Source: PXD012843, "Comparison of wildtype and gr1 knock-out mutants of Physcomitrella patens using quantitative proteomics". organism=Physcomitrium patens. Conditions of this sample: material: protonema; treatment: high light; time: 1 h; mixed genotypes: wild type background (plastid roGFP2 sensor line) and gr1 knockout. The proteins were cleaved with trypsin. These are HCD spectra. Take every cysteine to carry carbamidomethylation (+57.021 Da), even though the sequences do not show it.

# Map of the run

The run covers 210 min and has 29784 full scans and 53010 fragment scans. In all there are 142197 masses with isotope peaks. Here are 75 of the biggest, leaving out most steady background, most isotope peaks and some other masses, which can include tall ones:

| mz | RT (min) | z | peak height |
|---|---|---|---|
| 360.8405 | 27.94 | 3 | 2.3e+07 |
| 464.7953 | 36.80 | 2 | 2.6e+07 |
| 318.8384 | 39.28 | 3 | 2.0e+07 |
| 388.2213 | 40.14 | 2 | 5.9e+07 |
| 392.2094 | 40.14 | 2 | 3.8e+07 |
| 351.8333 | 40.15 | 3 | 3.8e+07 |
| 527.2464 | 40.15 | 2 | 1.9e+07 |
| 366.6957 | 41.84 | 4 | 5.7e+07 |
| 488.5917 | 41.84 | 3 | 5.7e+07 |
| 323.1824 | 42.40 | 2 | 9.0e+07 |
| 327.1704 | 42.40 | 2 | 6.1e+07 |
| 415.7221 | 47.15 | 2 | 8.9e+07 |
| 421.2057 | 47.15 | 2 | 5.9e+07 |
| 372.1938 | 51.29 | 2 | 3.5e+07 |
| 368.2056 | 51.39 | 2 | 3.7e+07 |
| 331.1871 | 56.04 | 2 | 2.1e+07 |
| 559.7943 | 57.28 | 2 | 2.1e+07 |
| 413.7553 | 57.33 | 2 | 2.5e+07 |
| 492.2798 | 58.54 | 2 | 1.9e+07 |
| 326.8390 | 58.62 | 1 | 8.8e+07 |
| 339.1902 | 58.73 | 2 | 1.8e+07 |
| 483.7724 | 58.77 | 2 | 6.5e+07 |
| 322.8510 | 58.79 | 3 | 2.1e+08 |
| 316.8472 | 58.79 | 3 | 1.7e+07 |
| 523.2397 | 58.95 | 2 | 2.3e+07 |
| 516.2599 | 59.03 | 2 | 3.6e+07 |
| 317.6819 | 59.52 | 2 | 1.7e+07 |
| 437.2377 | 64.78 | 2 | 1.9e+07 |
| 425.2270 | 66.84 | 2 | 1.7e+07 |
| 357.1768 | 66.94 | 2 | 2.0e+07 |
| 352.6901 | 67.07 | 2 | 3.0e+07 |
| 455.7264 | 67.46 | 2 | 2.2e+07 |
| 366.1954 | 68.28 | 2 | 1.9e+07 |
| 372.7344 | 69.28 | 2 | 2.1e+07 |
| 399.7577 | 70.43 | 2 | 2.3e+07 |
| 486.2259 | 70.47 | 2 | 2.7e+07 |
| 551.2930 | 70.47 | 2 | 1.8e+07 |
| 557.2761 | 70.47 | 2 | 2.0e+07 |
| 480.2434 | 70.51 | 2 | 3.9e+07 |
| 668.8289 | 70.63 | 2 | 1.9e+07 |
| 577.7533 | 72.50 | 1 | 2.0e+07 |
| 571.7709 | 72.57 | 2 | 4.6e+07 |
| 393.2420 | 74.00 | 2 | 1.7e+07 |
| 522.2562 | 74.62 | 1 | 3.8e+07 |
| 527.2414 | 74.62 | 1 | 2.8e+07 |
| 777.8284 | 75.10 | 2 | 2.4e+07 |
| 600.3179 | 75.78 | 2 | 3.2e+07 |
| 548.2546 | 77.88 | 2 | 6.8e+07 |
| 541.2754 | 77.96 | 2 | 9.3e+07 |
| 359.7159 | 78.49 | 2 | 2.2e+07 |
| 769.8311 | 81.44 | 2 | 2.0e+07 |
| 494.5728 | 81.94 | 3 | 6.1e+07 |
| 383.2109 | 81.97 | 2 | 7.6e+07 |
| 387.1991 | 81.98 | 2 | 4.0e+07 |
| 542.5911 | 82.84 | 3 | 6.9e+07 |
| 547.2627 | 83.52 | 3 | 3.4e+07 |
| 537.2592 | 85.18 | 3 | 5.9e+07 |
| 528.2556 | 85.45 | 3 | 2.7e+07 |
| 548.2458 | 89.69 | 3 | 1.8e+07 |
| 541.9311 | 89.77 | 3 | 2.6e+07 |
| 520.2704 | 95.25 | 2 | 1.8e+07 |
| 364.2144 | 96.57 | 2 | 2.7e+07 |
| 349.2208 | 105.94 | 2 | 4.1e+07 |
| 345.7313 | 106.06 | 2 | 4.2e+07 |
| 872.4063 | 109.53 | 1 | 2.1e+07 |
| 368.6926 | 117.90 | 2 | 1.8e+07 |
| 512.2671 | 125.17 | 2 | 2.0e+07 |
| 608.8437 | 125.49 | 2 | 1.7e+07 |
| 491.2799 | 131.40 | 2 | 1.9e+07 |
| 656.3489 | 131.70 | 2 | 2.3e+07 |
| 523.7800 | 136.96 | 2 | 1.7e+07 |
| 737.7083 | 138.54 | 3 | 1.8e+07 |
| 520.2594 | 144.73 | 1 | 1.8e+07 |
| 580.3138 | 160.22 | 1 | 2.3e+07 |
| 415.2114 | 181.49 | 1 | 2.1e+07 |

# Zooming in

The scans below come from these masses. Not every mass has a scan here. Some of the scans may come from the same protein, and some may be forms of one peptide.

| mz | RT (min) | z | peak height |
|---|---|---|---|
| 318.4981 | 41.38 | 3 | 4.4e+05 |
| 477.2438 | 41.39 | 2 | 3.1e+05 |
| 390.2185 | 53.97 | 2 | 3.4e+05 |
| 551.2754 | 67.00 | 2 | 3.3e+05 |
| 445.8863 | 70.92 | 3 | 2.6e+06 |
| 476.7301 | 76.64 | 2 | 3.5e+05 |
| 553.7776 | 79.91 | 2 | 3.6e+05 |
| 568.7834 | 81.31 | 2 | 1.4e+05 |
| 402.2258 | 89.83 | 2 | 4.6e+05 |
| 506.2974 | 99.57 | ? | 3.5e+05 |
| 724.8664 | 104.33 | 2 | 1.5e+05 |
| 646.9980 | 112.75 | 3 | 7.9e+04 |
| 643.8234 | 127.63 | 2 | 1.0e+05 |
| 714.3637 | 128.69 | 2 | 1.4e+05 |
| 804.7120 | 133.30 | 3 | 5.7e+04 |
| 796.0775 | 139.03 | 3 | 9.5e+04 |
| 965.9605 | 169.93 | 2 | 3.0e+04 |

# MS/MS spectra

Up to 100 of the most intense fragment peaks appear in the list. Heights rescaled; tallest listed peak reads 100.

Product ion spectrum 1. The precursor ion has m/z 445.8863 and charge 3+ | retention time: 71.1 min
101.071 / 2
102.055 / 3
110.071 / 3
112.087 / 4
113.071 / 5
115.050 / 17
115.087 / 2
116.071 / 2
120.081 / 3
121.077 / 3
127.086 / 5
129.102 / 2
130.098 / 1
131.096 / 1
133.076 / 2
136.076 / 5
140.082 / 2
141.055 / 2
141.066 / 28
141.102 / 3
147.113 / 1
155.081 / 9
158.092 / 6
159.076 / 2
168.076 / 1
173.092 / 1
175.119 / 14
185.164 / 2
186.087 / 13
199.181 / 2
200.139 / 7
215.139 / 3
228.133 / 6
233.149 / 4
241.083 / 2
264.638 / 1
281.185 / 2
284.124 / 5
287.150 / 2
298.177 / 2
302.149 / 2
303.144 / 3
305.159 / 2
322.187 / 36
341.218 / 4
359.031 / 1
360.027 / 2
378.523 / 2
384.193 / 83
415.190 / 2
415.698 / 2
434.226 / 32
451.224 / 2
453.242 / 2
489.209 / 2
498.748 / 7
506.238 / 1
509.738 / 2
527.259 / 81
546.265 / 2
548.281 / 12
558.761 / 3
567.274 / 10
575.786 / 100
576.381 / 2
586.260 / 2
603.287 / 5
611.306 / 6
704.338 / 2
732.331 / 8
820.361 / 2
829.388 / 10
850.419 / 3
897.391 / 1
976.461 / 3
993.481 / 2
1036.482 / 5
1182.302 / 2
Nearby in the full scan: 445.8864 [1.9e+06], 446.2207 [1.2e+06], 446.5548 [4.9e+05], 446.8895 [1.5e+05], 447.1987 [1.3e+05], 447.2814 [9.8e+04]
Possible peptides:
1. GGAPGEYRPEFR 99%
From: Plectin/eS10 N-terminal domain-containing protein (LOC112276686, A9RNA9)
Peak annotations:
mz,ion
102.06,imm(E)
112.09,imm(R-NH3)
115.05,b2
120.08,imm(F)
127.09,internal-PG-CO
136.08,imm(Y)
155.08,internal-PG
158.09,a3
168.08,b3-H2O
175.12,y1
186.09,b3
284.12,internal-PGE
305.16,y2-NH3
322.19,y2
384.19,y9(3+)
434.23,y6(2+)
498.75,y7(2+)
506.24,internal-GEYR
527.26,y8(2+)
546.27,internal-EYRP
548.28,y4
567.27,y9-NH3(2+)
575.79,y9(2+)
603.29,internal-PGEYR
611.31,y10(2+)
850.42,y6-NH3
1036.48,y8-NH3

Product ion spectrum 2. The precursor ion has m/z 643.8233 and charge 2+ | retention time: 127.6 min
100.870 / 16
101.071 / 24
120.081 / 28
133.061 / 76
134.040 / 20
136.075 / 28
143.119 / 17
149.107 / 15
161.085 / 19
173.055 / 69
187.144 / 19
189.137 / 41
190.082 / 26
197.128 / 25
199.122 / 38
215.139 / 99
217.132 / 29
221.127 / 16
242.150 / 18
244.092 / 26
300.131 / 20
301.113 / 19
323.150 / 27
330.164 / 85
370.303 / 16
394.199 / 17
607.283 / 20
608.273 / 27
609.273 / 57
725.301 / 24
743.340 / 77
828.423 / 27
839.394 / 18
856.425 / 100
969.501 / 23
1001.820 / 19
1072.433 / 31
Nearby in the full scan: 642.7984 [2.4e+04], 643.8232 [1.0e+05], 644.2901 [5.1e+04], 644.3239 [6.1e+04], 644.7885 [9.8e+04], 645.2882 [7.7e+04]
Possible peptides:
1. ITFHDEILQGN 99%
From: phosphoenolpyruvate carboxylase (LOC112292080, A9SIV3)
Peak annotations:
mz,ion
101.07,imm(Q)
120.08,imm(F)
133.06,y1
173.06,y2-NH3
187.14,a2
190.08,y2
197.13,b2-H2O
215.14,b2
242.15,internal-LQ
300.13,y3-H2O
301.11,y3-NH3
743.34,b6
828.42,a7
856.43,b7
969.50,b8

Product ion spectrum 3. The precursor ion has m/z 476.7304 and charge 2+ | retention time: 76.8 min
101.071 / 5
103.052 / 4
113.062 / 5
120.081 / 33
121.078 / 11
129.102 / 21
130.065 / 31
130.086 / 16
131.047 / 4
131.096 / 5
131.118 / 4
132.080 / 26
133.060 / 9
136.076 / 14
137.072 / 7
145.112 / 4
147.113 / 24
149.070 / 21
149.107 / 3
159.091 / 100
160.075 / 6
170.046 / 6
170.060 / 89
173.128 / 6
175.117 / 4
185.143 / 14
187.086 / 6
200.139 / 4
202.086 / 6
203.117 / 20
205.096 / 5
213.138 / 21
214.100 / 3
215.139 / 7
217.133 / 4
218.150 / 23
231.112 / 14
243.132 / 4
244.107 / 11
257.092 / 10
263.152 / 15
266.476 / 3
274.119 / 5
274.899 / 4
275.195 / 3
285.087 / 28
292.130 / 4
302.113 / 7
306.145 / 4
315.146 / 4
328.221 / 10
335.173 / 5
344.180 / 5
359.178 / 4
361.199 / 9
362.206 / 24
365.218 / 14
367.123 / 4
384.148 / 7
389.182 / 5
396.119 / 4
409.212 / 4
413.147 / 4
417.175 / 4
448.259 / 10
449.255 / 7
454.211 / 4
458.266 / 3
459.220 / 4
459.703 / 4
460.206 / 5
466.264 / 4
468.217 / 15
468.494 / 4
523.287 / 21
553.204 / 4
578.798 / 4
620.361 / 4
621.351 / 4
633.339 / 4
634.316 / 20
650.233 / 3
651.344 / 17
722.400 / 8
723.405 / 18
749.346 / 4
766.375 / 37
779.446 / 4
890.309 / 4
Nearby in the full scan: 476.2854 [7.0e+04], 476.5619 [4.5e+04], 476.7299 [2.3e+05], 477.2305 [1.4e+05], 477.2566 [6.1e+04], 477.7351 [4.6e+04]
Possible peptides:
1. WDQGTFAK 99%
From: transaldolase (LOC112292756, A9TQS8)
Peak annotations:
mz,ion
101.07,imm(Q)
120.08,imm(F)
129.10,y1-H2O
130.09,y1-NH3
147.11,y1
159.09,imm(W)
200.14,y2-H2O
218.15,y2
274.12,a2
302.11,b2
306.15,internal-GTF
365.22,y3
413.15,b3-NH3
448.26,y4-H2O
466.26,y4
468.22,parent-NH3(2+)
523.29,y5
633.34,y6-H2O
634.32,y6-NH3
651.34,y6
749.35,y7-NH3
766.38,y7

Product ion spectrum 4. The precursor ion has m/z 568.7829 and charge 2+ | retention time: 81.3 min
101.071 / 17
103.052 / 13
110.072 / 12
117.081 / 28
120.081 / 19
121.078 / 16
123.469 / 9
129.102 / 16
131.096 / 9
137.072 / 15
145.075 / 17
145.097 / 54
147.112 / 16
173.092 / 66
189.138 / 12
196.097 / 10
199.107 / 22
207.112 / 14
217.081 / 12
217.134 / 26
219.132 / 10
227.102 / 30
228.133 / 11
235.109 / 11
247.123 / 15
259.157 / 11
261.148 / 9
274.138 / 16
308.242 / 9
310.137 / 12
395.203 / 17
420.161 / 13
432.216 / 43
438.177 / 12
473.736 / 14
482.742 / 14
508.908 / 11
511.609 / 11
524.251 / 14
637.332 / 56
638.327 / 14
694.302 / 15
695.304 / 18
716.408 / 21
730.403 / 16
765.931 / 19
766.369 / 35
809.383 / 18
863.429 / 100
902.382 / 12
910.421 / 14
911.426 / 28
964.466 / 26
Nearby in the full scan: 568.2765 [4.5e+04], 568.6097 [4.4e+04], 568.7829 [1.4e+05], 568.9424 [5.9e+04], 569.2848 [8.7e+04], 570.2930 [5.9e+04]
Possible peptides:
1. TATPELEYGR 99%
From: a variant or close relative of phosphoenolpyruvate carboxylase (LOC112292080, A9SIV3)
Peak annotations:
mz,ion
145.10,a2
173.09,b2
199.11,internal-TP
227.10,internal-PE
274.14,b3
395.20,y3
432.22,y7(2+)
473.74,y8-H2O(2+)
482.74,y8(2+)
524.25,y4
637.33,y5
766.37,y6
863.43,y7
964.47,y8

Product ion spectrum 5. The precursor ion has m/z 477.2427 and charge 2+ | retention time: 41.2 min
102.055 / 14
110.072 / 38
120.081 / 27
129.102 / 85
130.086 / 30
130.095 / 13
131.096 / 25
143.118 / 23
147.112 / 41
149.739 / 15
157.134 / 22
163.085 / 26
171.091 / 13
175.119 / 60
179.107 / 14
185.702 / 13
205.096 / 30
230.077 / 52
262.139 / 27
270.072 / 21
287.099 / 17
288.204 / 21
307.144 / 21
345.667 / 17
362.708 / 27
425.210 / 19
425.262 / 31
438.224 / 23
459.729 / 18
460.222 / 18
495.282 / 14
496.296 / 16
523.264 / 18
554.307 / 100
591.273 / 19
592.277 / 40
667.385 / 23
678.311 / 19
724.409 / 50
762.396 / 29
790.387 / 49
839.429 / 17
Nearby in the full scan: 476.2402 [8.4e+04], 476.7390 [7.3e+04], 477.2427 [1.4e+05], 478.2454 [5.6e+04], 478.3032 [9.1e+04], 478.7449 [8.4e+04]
Possible peptides:
1. NDGIEHLR 99%
From: Plectin/eS10 N-terminal domain-containing protein (LOC112276686, A9RNA9)
Peak annotations:
mz,ion
102.06,imm(E)
110.07,imm(H)
175.12,y1
230.08,b2
270.07,b3-NH3
287.10,b3
288.20,y2
362.71,y6(2+)
425.26,y3
554.31,y4
667.39,y5
724.41,y6
839.43,y7

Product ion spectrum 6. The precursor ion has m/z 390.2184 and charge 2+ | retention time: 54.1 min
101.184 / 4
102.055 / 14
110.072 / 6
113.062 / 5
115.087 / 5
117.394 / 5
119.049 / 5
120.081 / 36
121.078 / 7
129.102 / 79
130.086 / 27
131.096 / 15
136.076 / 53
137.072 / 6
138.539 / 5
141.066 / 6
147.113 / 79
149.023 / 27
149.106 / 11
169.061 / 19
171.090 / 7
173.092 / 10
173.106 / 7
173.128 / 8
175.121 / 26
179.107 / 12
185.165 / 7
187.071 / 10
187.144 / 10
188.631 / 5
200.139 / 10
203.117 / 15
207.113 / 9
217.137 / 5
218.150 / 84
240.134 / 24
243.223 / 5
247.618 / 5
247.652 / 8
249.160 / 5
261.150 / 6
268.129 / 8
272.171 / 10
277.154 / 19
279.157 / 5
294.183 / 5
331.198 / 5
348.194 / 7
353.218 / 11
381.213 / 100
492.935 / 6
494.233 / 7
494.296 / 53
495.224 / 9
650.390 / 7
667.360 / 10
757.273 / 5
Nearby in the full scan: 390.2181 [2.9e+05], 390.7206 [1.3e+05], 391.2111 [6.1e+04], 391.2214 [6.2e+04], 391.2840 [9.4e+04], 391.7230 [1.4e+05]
Possible peptides:
1. EGVLYAK 99%
From: Plectin/eS10 N-terminal domain-containing protein (LOC112276686, A9RNA9)
Peak annotations:
mz,ion
102.06,a1
129.10,y1-H2O
130.09,y1-NH3
136.08,imm(Y)
147.11,y1
169.06,b2-H2O
187.07,b2
200.14,y2-H2O
218.15,y2
247.65,y4(2+)
249.16,internal-LY-CO
268.13,b3-H2O
277.15,internal-LY
348.19,internal-LYA
381.21,y3
494.30,y4
650.39,y6

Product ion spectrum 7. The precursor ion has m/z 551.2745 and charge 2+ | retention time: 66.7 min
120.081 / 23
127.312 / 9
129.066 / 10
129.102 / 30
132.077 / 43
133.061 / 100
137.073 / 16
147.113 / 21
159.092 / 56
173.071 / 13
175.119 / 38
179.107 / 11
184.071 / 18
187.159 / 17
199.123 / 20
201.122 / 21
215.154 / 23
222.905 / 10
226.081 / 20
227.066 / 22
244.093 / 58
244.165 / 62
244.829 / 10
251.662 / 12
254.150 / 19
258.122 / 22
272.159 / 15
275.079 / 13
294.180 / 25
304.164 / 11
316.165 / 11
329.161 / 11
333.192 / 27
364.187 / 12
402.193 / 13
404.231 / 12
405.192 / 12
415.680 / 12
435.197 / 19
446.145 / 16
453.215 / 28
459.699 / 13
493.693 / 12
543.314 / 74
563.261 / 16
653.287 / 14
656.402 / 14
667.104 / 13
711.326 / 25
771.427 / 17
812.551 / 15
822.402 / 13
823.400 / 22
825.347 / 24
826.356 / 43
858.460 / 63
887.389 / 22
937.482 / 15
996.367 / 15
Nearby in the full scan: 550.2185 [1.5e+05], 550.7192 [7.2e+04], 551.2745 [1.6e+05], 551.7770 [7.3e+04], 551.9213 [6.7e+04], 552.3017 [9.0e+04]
Possible peptides:
1. DQSDIPTTPK 99%
From: phosphoenolpyruvate carboxylase (LOC112292080, A9SIV3)
Peak annotations:
mz,ion
129.10,y1-H2O
147.11,y1
226.08,b2-H2O
227.07,b2-NH3
244.09,b2
244.17,y2
272.16,y5(2+)
446.15,b4
543.31,y5
656.40,y6
771.43,y7
858.46,y8

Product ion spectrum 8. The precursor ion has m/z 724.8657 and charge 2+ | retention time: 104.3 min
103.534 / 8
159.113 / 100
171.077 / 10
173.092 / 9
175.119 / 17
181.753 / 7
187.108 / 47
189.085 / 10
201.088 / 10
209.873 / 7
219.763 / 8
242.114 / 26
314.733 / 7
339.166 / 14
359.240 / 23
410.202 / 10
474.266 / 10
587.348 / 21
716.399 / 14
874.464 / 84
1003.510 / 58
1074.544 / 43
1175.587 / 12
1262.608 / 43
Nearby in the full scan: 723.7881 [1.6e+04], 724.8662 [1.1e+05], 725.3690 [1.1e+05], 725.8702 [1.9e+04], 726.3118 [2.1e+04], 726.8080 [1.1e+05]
Possible peptides:
1. SVSTAEGTELDAIR 99%
From: transaldolase (LOC112292756, A9TQS8)
Peak annotations:
mz,ion
159.11,a2
171.08,internal-ST-H2O
173.09,internal-TA
175.12,y1
187.11,b2
189.09,internal-ST
201.09,internal-AE
359.24,y3
474.27,y4
587.35,y5
716.40,y6
874.46,y8
1003.51,y9
1074.54,y10
1175.59,y11
1262.61,y12

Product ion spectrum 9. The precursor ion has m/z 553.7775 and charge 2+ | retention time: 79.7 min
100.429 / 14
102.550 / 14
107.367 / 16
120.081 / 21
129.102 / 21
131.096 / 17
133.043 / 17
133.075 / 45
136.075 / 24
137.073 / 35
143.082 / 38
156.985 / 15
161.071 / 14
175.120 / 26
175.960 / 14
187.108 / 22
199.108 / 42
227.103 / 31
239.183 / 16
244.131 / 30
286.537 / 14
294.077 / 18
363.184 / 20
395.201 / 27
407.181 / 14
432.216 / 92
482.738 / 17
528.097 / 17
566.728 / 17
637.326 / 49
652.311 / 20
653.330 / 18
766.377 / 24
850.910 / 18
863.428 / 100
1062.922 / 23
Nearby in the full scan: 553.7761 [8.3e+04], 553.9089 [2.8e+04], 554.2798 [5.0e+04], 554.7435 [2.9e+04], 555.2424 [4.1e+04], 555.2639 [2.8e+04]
Possible peptides:
1. AATPELEYGR 99%
From: phosphoenolpyruvate carboxylase (LOC112292080, A9SIV3)
Peak annotations:
mz,ion
136.08,imm(Y)
143.08,b2
175.12,y1
199.11,internal-TP
227.10,internal-PE
244.13,b3
395.20,y3
432.22,y7(2+)
482.74,y8(2+)
637.33,y5
766.38,y6
863.43,y7

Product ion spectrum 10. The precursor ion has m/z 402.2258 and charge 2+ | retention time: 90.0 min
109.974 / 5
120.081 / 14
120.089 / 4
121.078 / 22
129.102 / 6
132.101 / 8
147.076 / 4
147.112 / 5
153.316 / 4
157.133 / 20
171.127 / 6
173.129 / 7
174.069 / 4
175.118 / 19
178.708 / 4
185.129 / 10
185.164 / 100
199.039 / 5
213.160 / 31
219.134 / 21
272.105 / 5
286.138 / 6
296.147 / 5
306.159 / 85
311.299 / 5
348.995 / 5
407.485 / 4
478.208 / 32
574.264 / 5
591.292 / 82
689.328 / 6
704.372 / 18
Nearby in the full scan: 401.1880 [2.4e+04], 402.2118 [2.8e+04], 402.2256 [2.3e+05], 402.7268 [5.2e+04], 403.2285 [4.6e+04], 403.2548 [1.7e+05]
Possible peptides:
1. VLLGDMR 99%
From: phosphoenolpyruvate carboxylase (LOC112292080, A9SIV3)
Peak annotations:
mz,ion
175.12,y1
185.16,a2
213.16,b2
286.14,internal-LGD
296.15,y5(2+)
306.16,y2
478.21,y4
574.26,y5-NH3
591.29,y5
704.37,y6

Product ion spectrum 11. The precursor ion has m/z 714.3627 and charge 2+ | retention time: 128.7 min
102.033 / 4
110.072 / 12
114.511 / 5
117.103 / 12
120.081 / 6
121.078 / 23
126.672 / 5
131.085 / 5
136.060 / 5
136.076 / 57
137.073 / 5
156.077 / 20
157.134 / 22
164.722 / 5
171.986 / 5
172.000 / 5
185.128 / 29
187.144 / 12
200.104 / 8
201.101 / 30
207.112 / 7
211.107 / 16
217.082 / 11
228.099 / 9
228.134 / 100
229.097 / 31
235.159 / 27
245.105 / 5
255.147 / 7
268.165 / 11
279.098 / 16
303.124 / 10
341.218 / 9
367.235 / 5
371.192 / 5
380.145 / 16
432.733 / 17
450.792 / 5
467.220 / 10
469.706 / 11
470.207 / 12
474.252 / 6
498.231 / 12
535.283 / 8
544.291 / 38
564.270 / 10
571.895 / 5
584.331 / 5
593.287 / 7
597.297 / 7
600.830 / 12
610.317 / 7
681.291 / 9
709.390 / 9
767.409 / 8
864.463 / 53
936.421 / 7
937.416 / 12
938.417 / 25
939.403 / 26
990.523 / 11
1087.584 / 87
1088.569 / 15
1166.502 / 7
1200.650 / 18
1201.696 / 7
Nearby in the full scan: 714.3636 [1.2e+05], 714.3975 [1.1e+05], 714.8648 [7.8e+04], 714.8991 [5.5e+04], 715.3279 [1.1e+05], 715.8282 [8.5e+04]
Possible peptides:
1. LAYDTPGIVNEVH 99%
From: transaldolase (LOC112292756, A9TQS8)
Peak annotations:
mz,ion
110.07,imm(H)
136.08,imm(Y)
156.08,y1
157.13,a2
185.13,b2
255.15,y2
268.17,internal-PGI
367.24,internal-PGIV
380.15,internal-YDT
432.73,y8(2+)
474.25,y9-H2O(2+)
498.23,y4
564.27,b5
597.30,y5
610.32,internal-PGIVNE
767.41,y7
864.46,y8

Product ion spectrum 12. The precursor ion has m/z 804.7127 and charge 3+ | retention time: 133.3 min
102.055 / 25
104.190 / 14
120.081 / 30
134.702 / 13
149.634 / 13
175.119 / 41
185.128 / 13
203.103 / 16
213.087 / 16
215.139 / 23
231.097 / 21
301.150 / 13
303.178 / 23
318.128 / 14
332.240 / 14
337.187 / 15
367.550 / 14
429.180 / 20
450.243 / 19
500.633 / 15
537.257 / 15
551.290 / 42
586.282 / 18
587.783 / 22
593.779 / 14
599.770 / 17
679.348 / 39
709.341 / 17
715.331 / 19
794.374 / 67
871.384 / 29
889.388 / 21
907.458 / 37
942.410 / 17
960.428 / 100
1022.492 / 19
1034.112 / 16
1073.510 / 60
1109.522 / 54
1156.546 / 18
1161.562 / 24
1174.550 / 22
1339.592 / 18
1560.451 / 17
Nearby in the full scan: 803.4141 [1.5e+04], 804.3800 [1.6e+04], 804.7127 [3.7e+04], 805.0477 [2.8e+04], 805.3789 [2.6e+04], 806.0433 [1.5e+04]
Possible peptides:
1. KGDLGDESSALTESDLDQTFQR 99%
From: a variant or close relative of phosphoenolpyruvate carboxylase (LOC112292080, A9SIV3)
Peak annotations:
mz,ion
102.06,imm(E)
120.08,imm(F)
175.12,y1
185.13,internal-AL
203.10,internal-TE-CO
213.09,internal-TE-H2O
215.14,internal-LT
231.10,internal-TE
301.15,b3
303.18,y2
318.13,internal-TES
450.24,y3
537.26,b11(2+)
551.29,y4
586.28,b6
587.78,b12(2+)
679.35,y5
715.33,b7
794.37,y6
871.38,b9-H2O
889.39,b9
907.46,y7
942.41,b10-H2O
960.43,b10
1022.49,y8
1073.51,b11
1109.52,y9
1156.55,b12-H2O
1174.55,b12
1339.59,y11

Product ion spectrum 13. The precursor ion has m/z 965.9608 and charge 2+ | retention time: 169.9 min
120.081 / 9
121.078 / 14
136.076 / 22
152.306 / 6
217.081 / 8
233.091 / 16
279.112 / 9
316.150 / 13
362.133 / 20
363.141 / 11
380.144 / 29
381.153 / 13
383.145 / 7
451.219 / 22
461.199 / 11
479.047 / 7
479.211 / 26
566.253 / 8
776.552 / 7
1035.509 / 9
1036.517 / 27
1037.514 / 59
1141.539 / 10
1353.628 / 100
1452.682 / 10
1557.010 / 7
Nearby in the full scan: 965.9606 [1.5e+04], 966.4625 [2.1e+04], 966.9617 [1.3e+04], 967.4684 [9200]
Possible peptides:
1. YSEVVPDTVIFDDFER 90%
From: transaldolase (LOC112292756, A9TQS8)
Peak annotations:
mz,ion
120.08,imm(F)
136.08,imm(Y)
217.08,internal-SE
233.09,b2-H2O
316.15,internal-SEV
362.13,b3-H2O
380.14,b3
451.22,y3
461.20,b4-H2O
479.21,b4
566.25,y4
1141.54,y9
1353.63,y11
1452.68,y12

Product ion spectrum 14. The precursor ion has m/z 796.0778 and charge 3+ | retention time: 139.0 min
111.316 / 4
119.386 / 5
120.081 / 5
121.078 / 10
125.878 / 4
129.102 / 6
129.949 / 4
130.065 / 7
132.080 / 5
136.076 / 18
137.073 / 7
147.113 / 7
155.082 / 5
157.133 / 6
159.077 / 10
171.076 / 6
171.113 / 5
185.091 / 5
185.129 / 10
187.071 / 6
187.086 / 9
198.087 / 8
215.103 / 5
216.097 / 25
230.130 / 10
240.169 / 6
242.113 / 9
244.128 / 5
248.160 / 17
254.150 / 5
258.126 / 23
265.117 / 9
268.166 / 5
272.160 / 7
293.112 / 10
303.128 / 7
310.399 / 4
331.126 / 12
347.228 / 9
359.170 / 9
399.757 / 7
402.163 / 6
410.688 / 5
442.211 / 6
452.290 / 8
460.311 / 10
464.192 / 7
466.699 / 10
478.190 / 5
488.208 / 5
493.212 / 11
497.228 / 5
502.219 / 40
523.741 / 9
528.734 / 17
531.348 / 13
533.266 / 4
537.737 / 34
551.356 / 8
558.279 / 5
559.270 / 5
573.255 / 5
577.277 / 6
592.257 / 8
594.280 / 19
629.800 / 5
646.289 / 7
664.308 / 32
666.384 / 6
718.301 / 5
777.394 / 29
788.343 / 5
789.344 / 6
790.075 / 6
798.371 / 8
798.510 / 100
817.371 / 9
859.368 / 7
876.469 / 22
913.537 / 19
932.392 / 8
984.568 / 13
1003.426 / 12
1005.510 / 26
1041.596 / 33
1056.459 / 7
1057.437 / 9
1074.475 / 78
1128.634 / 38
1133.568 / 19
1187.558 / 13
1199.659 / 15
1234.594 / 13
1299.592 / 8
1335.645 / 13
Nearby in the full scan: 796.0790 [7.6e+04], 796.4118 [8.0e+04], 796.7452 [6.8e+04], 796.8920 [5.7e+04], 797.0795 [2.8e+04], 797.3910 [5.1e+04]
Possible peptides:
1. TNSGDKDVDAALASGADPGIALVTK 99%
From: transaldolase (LOC112292756, A9TQS8)
Peak annotations:
mz,ion
129.10,y1-H2O
147.11,y1
155.08,internal-PG
157.13,internal-AL-CO
159.08,internal-AS
171.11,internal-GI
185.13,internal-AL
187.07,internal-DA
198.09,b2-H2O
215.10,internal-DV
216.10,b2
244.13,internal-DK
248.16,y2
254.15,internal-LAS-H2O
268.17,internal-PGI
272.16,internal-LAS
303.13,b3
331.13,internal-SGAD
347.23,y3
399.76,y8(2+)
460.31,y4
466.70,b9(2+)
493.21,b10-H2O(2+)
502.22,b10(2+)
528.73,b11-H2O(2+)
531.35,y5
537.74,b11(2+)
551.36,internal-PGIALV
594.28,b12(2+)
629.80,b13(2+)
664.31,b14-H2O(2+)
718.30,b7
790.08,parent-H2O(3+)
798.51,y8
817.37,b8
913.54,y9
932.39,b9
984.57,y10
1003.43,b10
1005.51,y21-NH3(2+)
1041.60,y11
1056.46,b11-H2O
1057.44,b11-NH3
1074.48,b11
1128.63,y12
1187.56,b12
1199.66,y13

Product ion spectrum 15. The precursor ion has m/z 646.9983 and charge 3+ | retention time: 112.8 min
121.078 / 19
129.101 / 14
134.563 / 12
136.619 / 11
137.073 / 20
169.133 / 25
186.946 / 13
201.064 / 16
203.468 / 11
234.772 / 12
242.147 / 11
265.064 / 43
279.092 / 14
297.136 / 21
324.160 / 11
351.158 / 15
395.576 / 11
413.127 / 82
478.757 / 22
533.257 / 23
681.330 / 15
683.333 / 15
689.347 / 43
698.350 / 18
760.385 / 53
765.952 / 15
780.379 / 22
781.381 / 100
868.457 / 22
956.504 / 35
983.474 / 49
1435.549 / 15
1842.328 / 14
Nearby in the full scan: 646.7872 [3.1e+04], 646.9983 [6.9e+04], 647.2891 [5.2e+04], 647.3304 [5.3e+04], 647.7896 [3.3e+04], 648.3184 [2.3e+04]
Possible peptides:
1. RPEDLSVADPVAGVGAEEK 90%
From: IAA-alanine resistance protein 1 (LOC112289773, A0A2K1JS15)
Peak annotations:
mz,ion
129.10,y1-H2O
478.76,y10(2+)
533.26,y5
689.35,y7
698.35,b6
760.39,y8
868.46,b8
956.50,y10
983.47,b9

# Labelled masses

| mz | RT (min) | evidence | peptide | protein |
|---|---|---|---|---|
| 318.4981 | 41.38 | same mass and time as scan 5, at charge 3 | NDGIEHLR | Plectin/eS10 N-terminal domain-containing protein (A9RNA9) |
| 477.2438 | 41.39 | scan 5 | NDGIEHLR | Plectin/eS10 N-terminal domain-containing protein (A9RNA9) |
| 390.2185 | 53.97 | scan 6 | EGVLYAK | Plectin/eS10 N-terminal domain-containing protein (A9RNA9) |
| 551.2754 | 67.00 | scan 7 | DQSDIPTTPK | phosphoenolpyruvate carboxylase (A9SIV3) |
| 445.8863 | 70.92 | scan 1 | GGAPGEYRPEFR | Plectin/eS10 N-terminal domain-containing protein (A9RNA9) |
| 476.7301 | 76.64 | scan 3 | WDQGTFAK | transaldolase (A9TQS8) |
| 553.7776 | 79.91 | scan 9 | AATPELEYGR | phosphoenolpyruvate carboxylase (A9SIV3) |
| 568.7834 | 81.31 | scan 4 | TATPELEYGR | a variant or close relative of phosphoenolpyruvate carboxylase (A9SIV3) |
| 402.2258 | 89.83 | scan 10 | VLLGDMR | phosphoenolpyruvate carboxylase (A9SIV3) |
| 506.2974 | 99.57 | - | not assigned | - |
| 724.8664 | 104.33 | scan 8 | SVSTAEGTELDAIR | transaldolase (A9TQS8) |
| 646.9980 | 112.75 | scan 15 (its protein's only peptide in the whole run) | RPEDLSVADPVAGVGAEEK | IAA-alanine resistance protein 1 (A0A2K1JS15) (rests on one peptide) |
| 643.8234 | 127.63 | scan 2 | ITFHDEILQGN | phosphoenolpyruvate carboxylase (A9SIV3) |
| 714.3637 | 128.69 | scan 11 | LAYDTPGIVNEVH | transaldolase (A9TQS8) |
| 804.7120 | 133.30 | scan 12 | KGDLGDESSALTESDLDQTFQR | a variant or close relative of phosphoenolpyruvate carboxylase (A9SIV3) |
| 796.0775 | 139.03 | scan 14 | TNSGDKDVDAALASGADPGIALVTK | transaldolase (A9TQS8) |
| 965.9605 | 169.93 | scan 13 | YSEVVPDTVIFDDFER | transaldolase (A9TQS8) |

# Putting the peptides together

- Scans 1, 5 and 6: 3 peptides of Plectin/eS10 N-terminal domain-containing protein (LOC112276686, A9RNA9). These scans cover residues 18-24, 70-77 and 144-155 of its 182 residues.
- Scans 2, 4, 7, 9, 10 and 12: 6 peptides of phosphoenolpyruvate carboxylase (LOC112292080, A9SIV3) or of its close relatives.
- Scans 3, 8, 11, 13 and 14: 5 peptides of transaldolase (LOC112292756, A9TQS8). These scans cover residues 67-80, 82-97, 174-186, 261-285 and 364-371 of its 408 residues.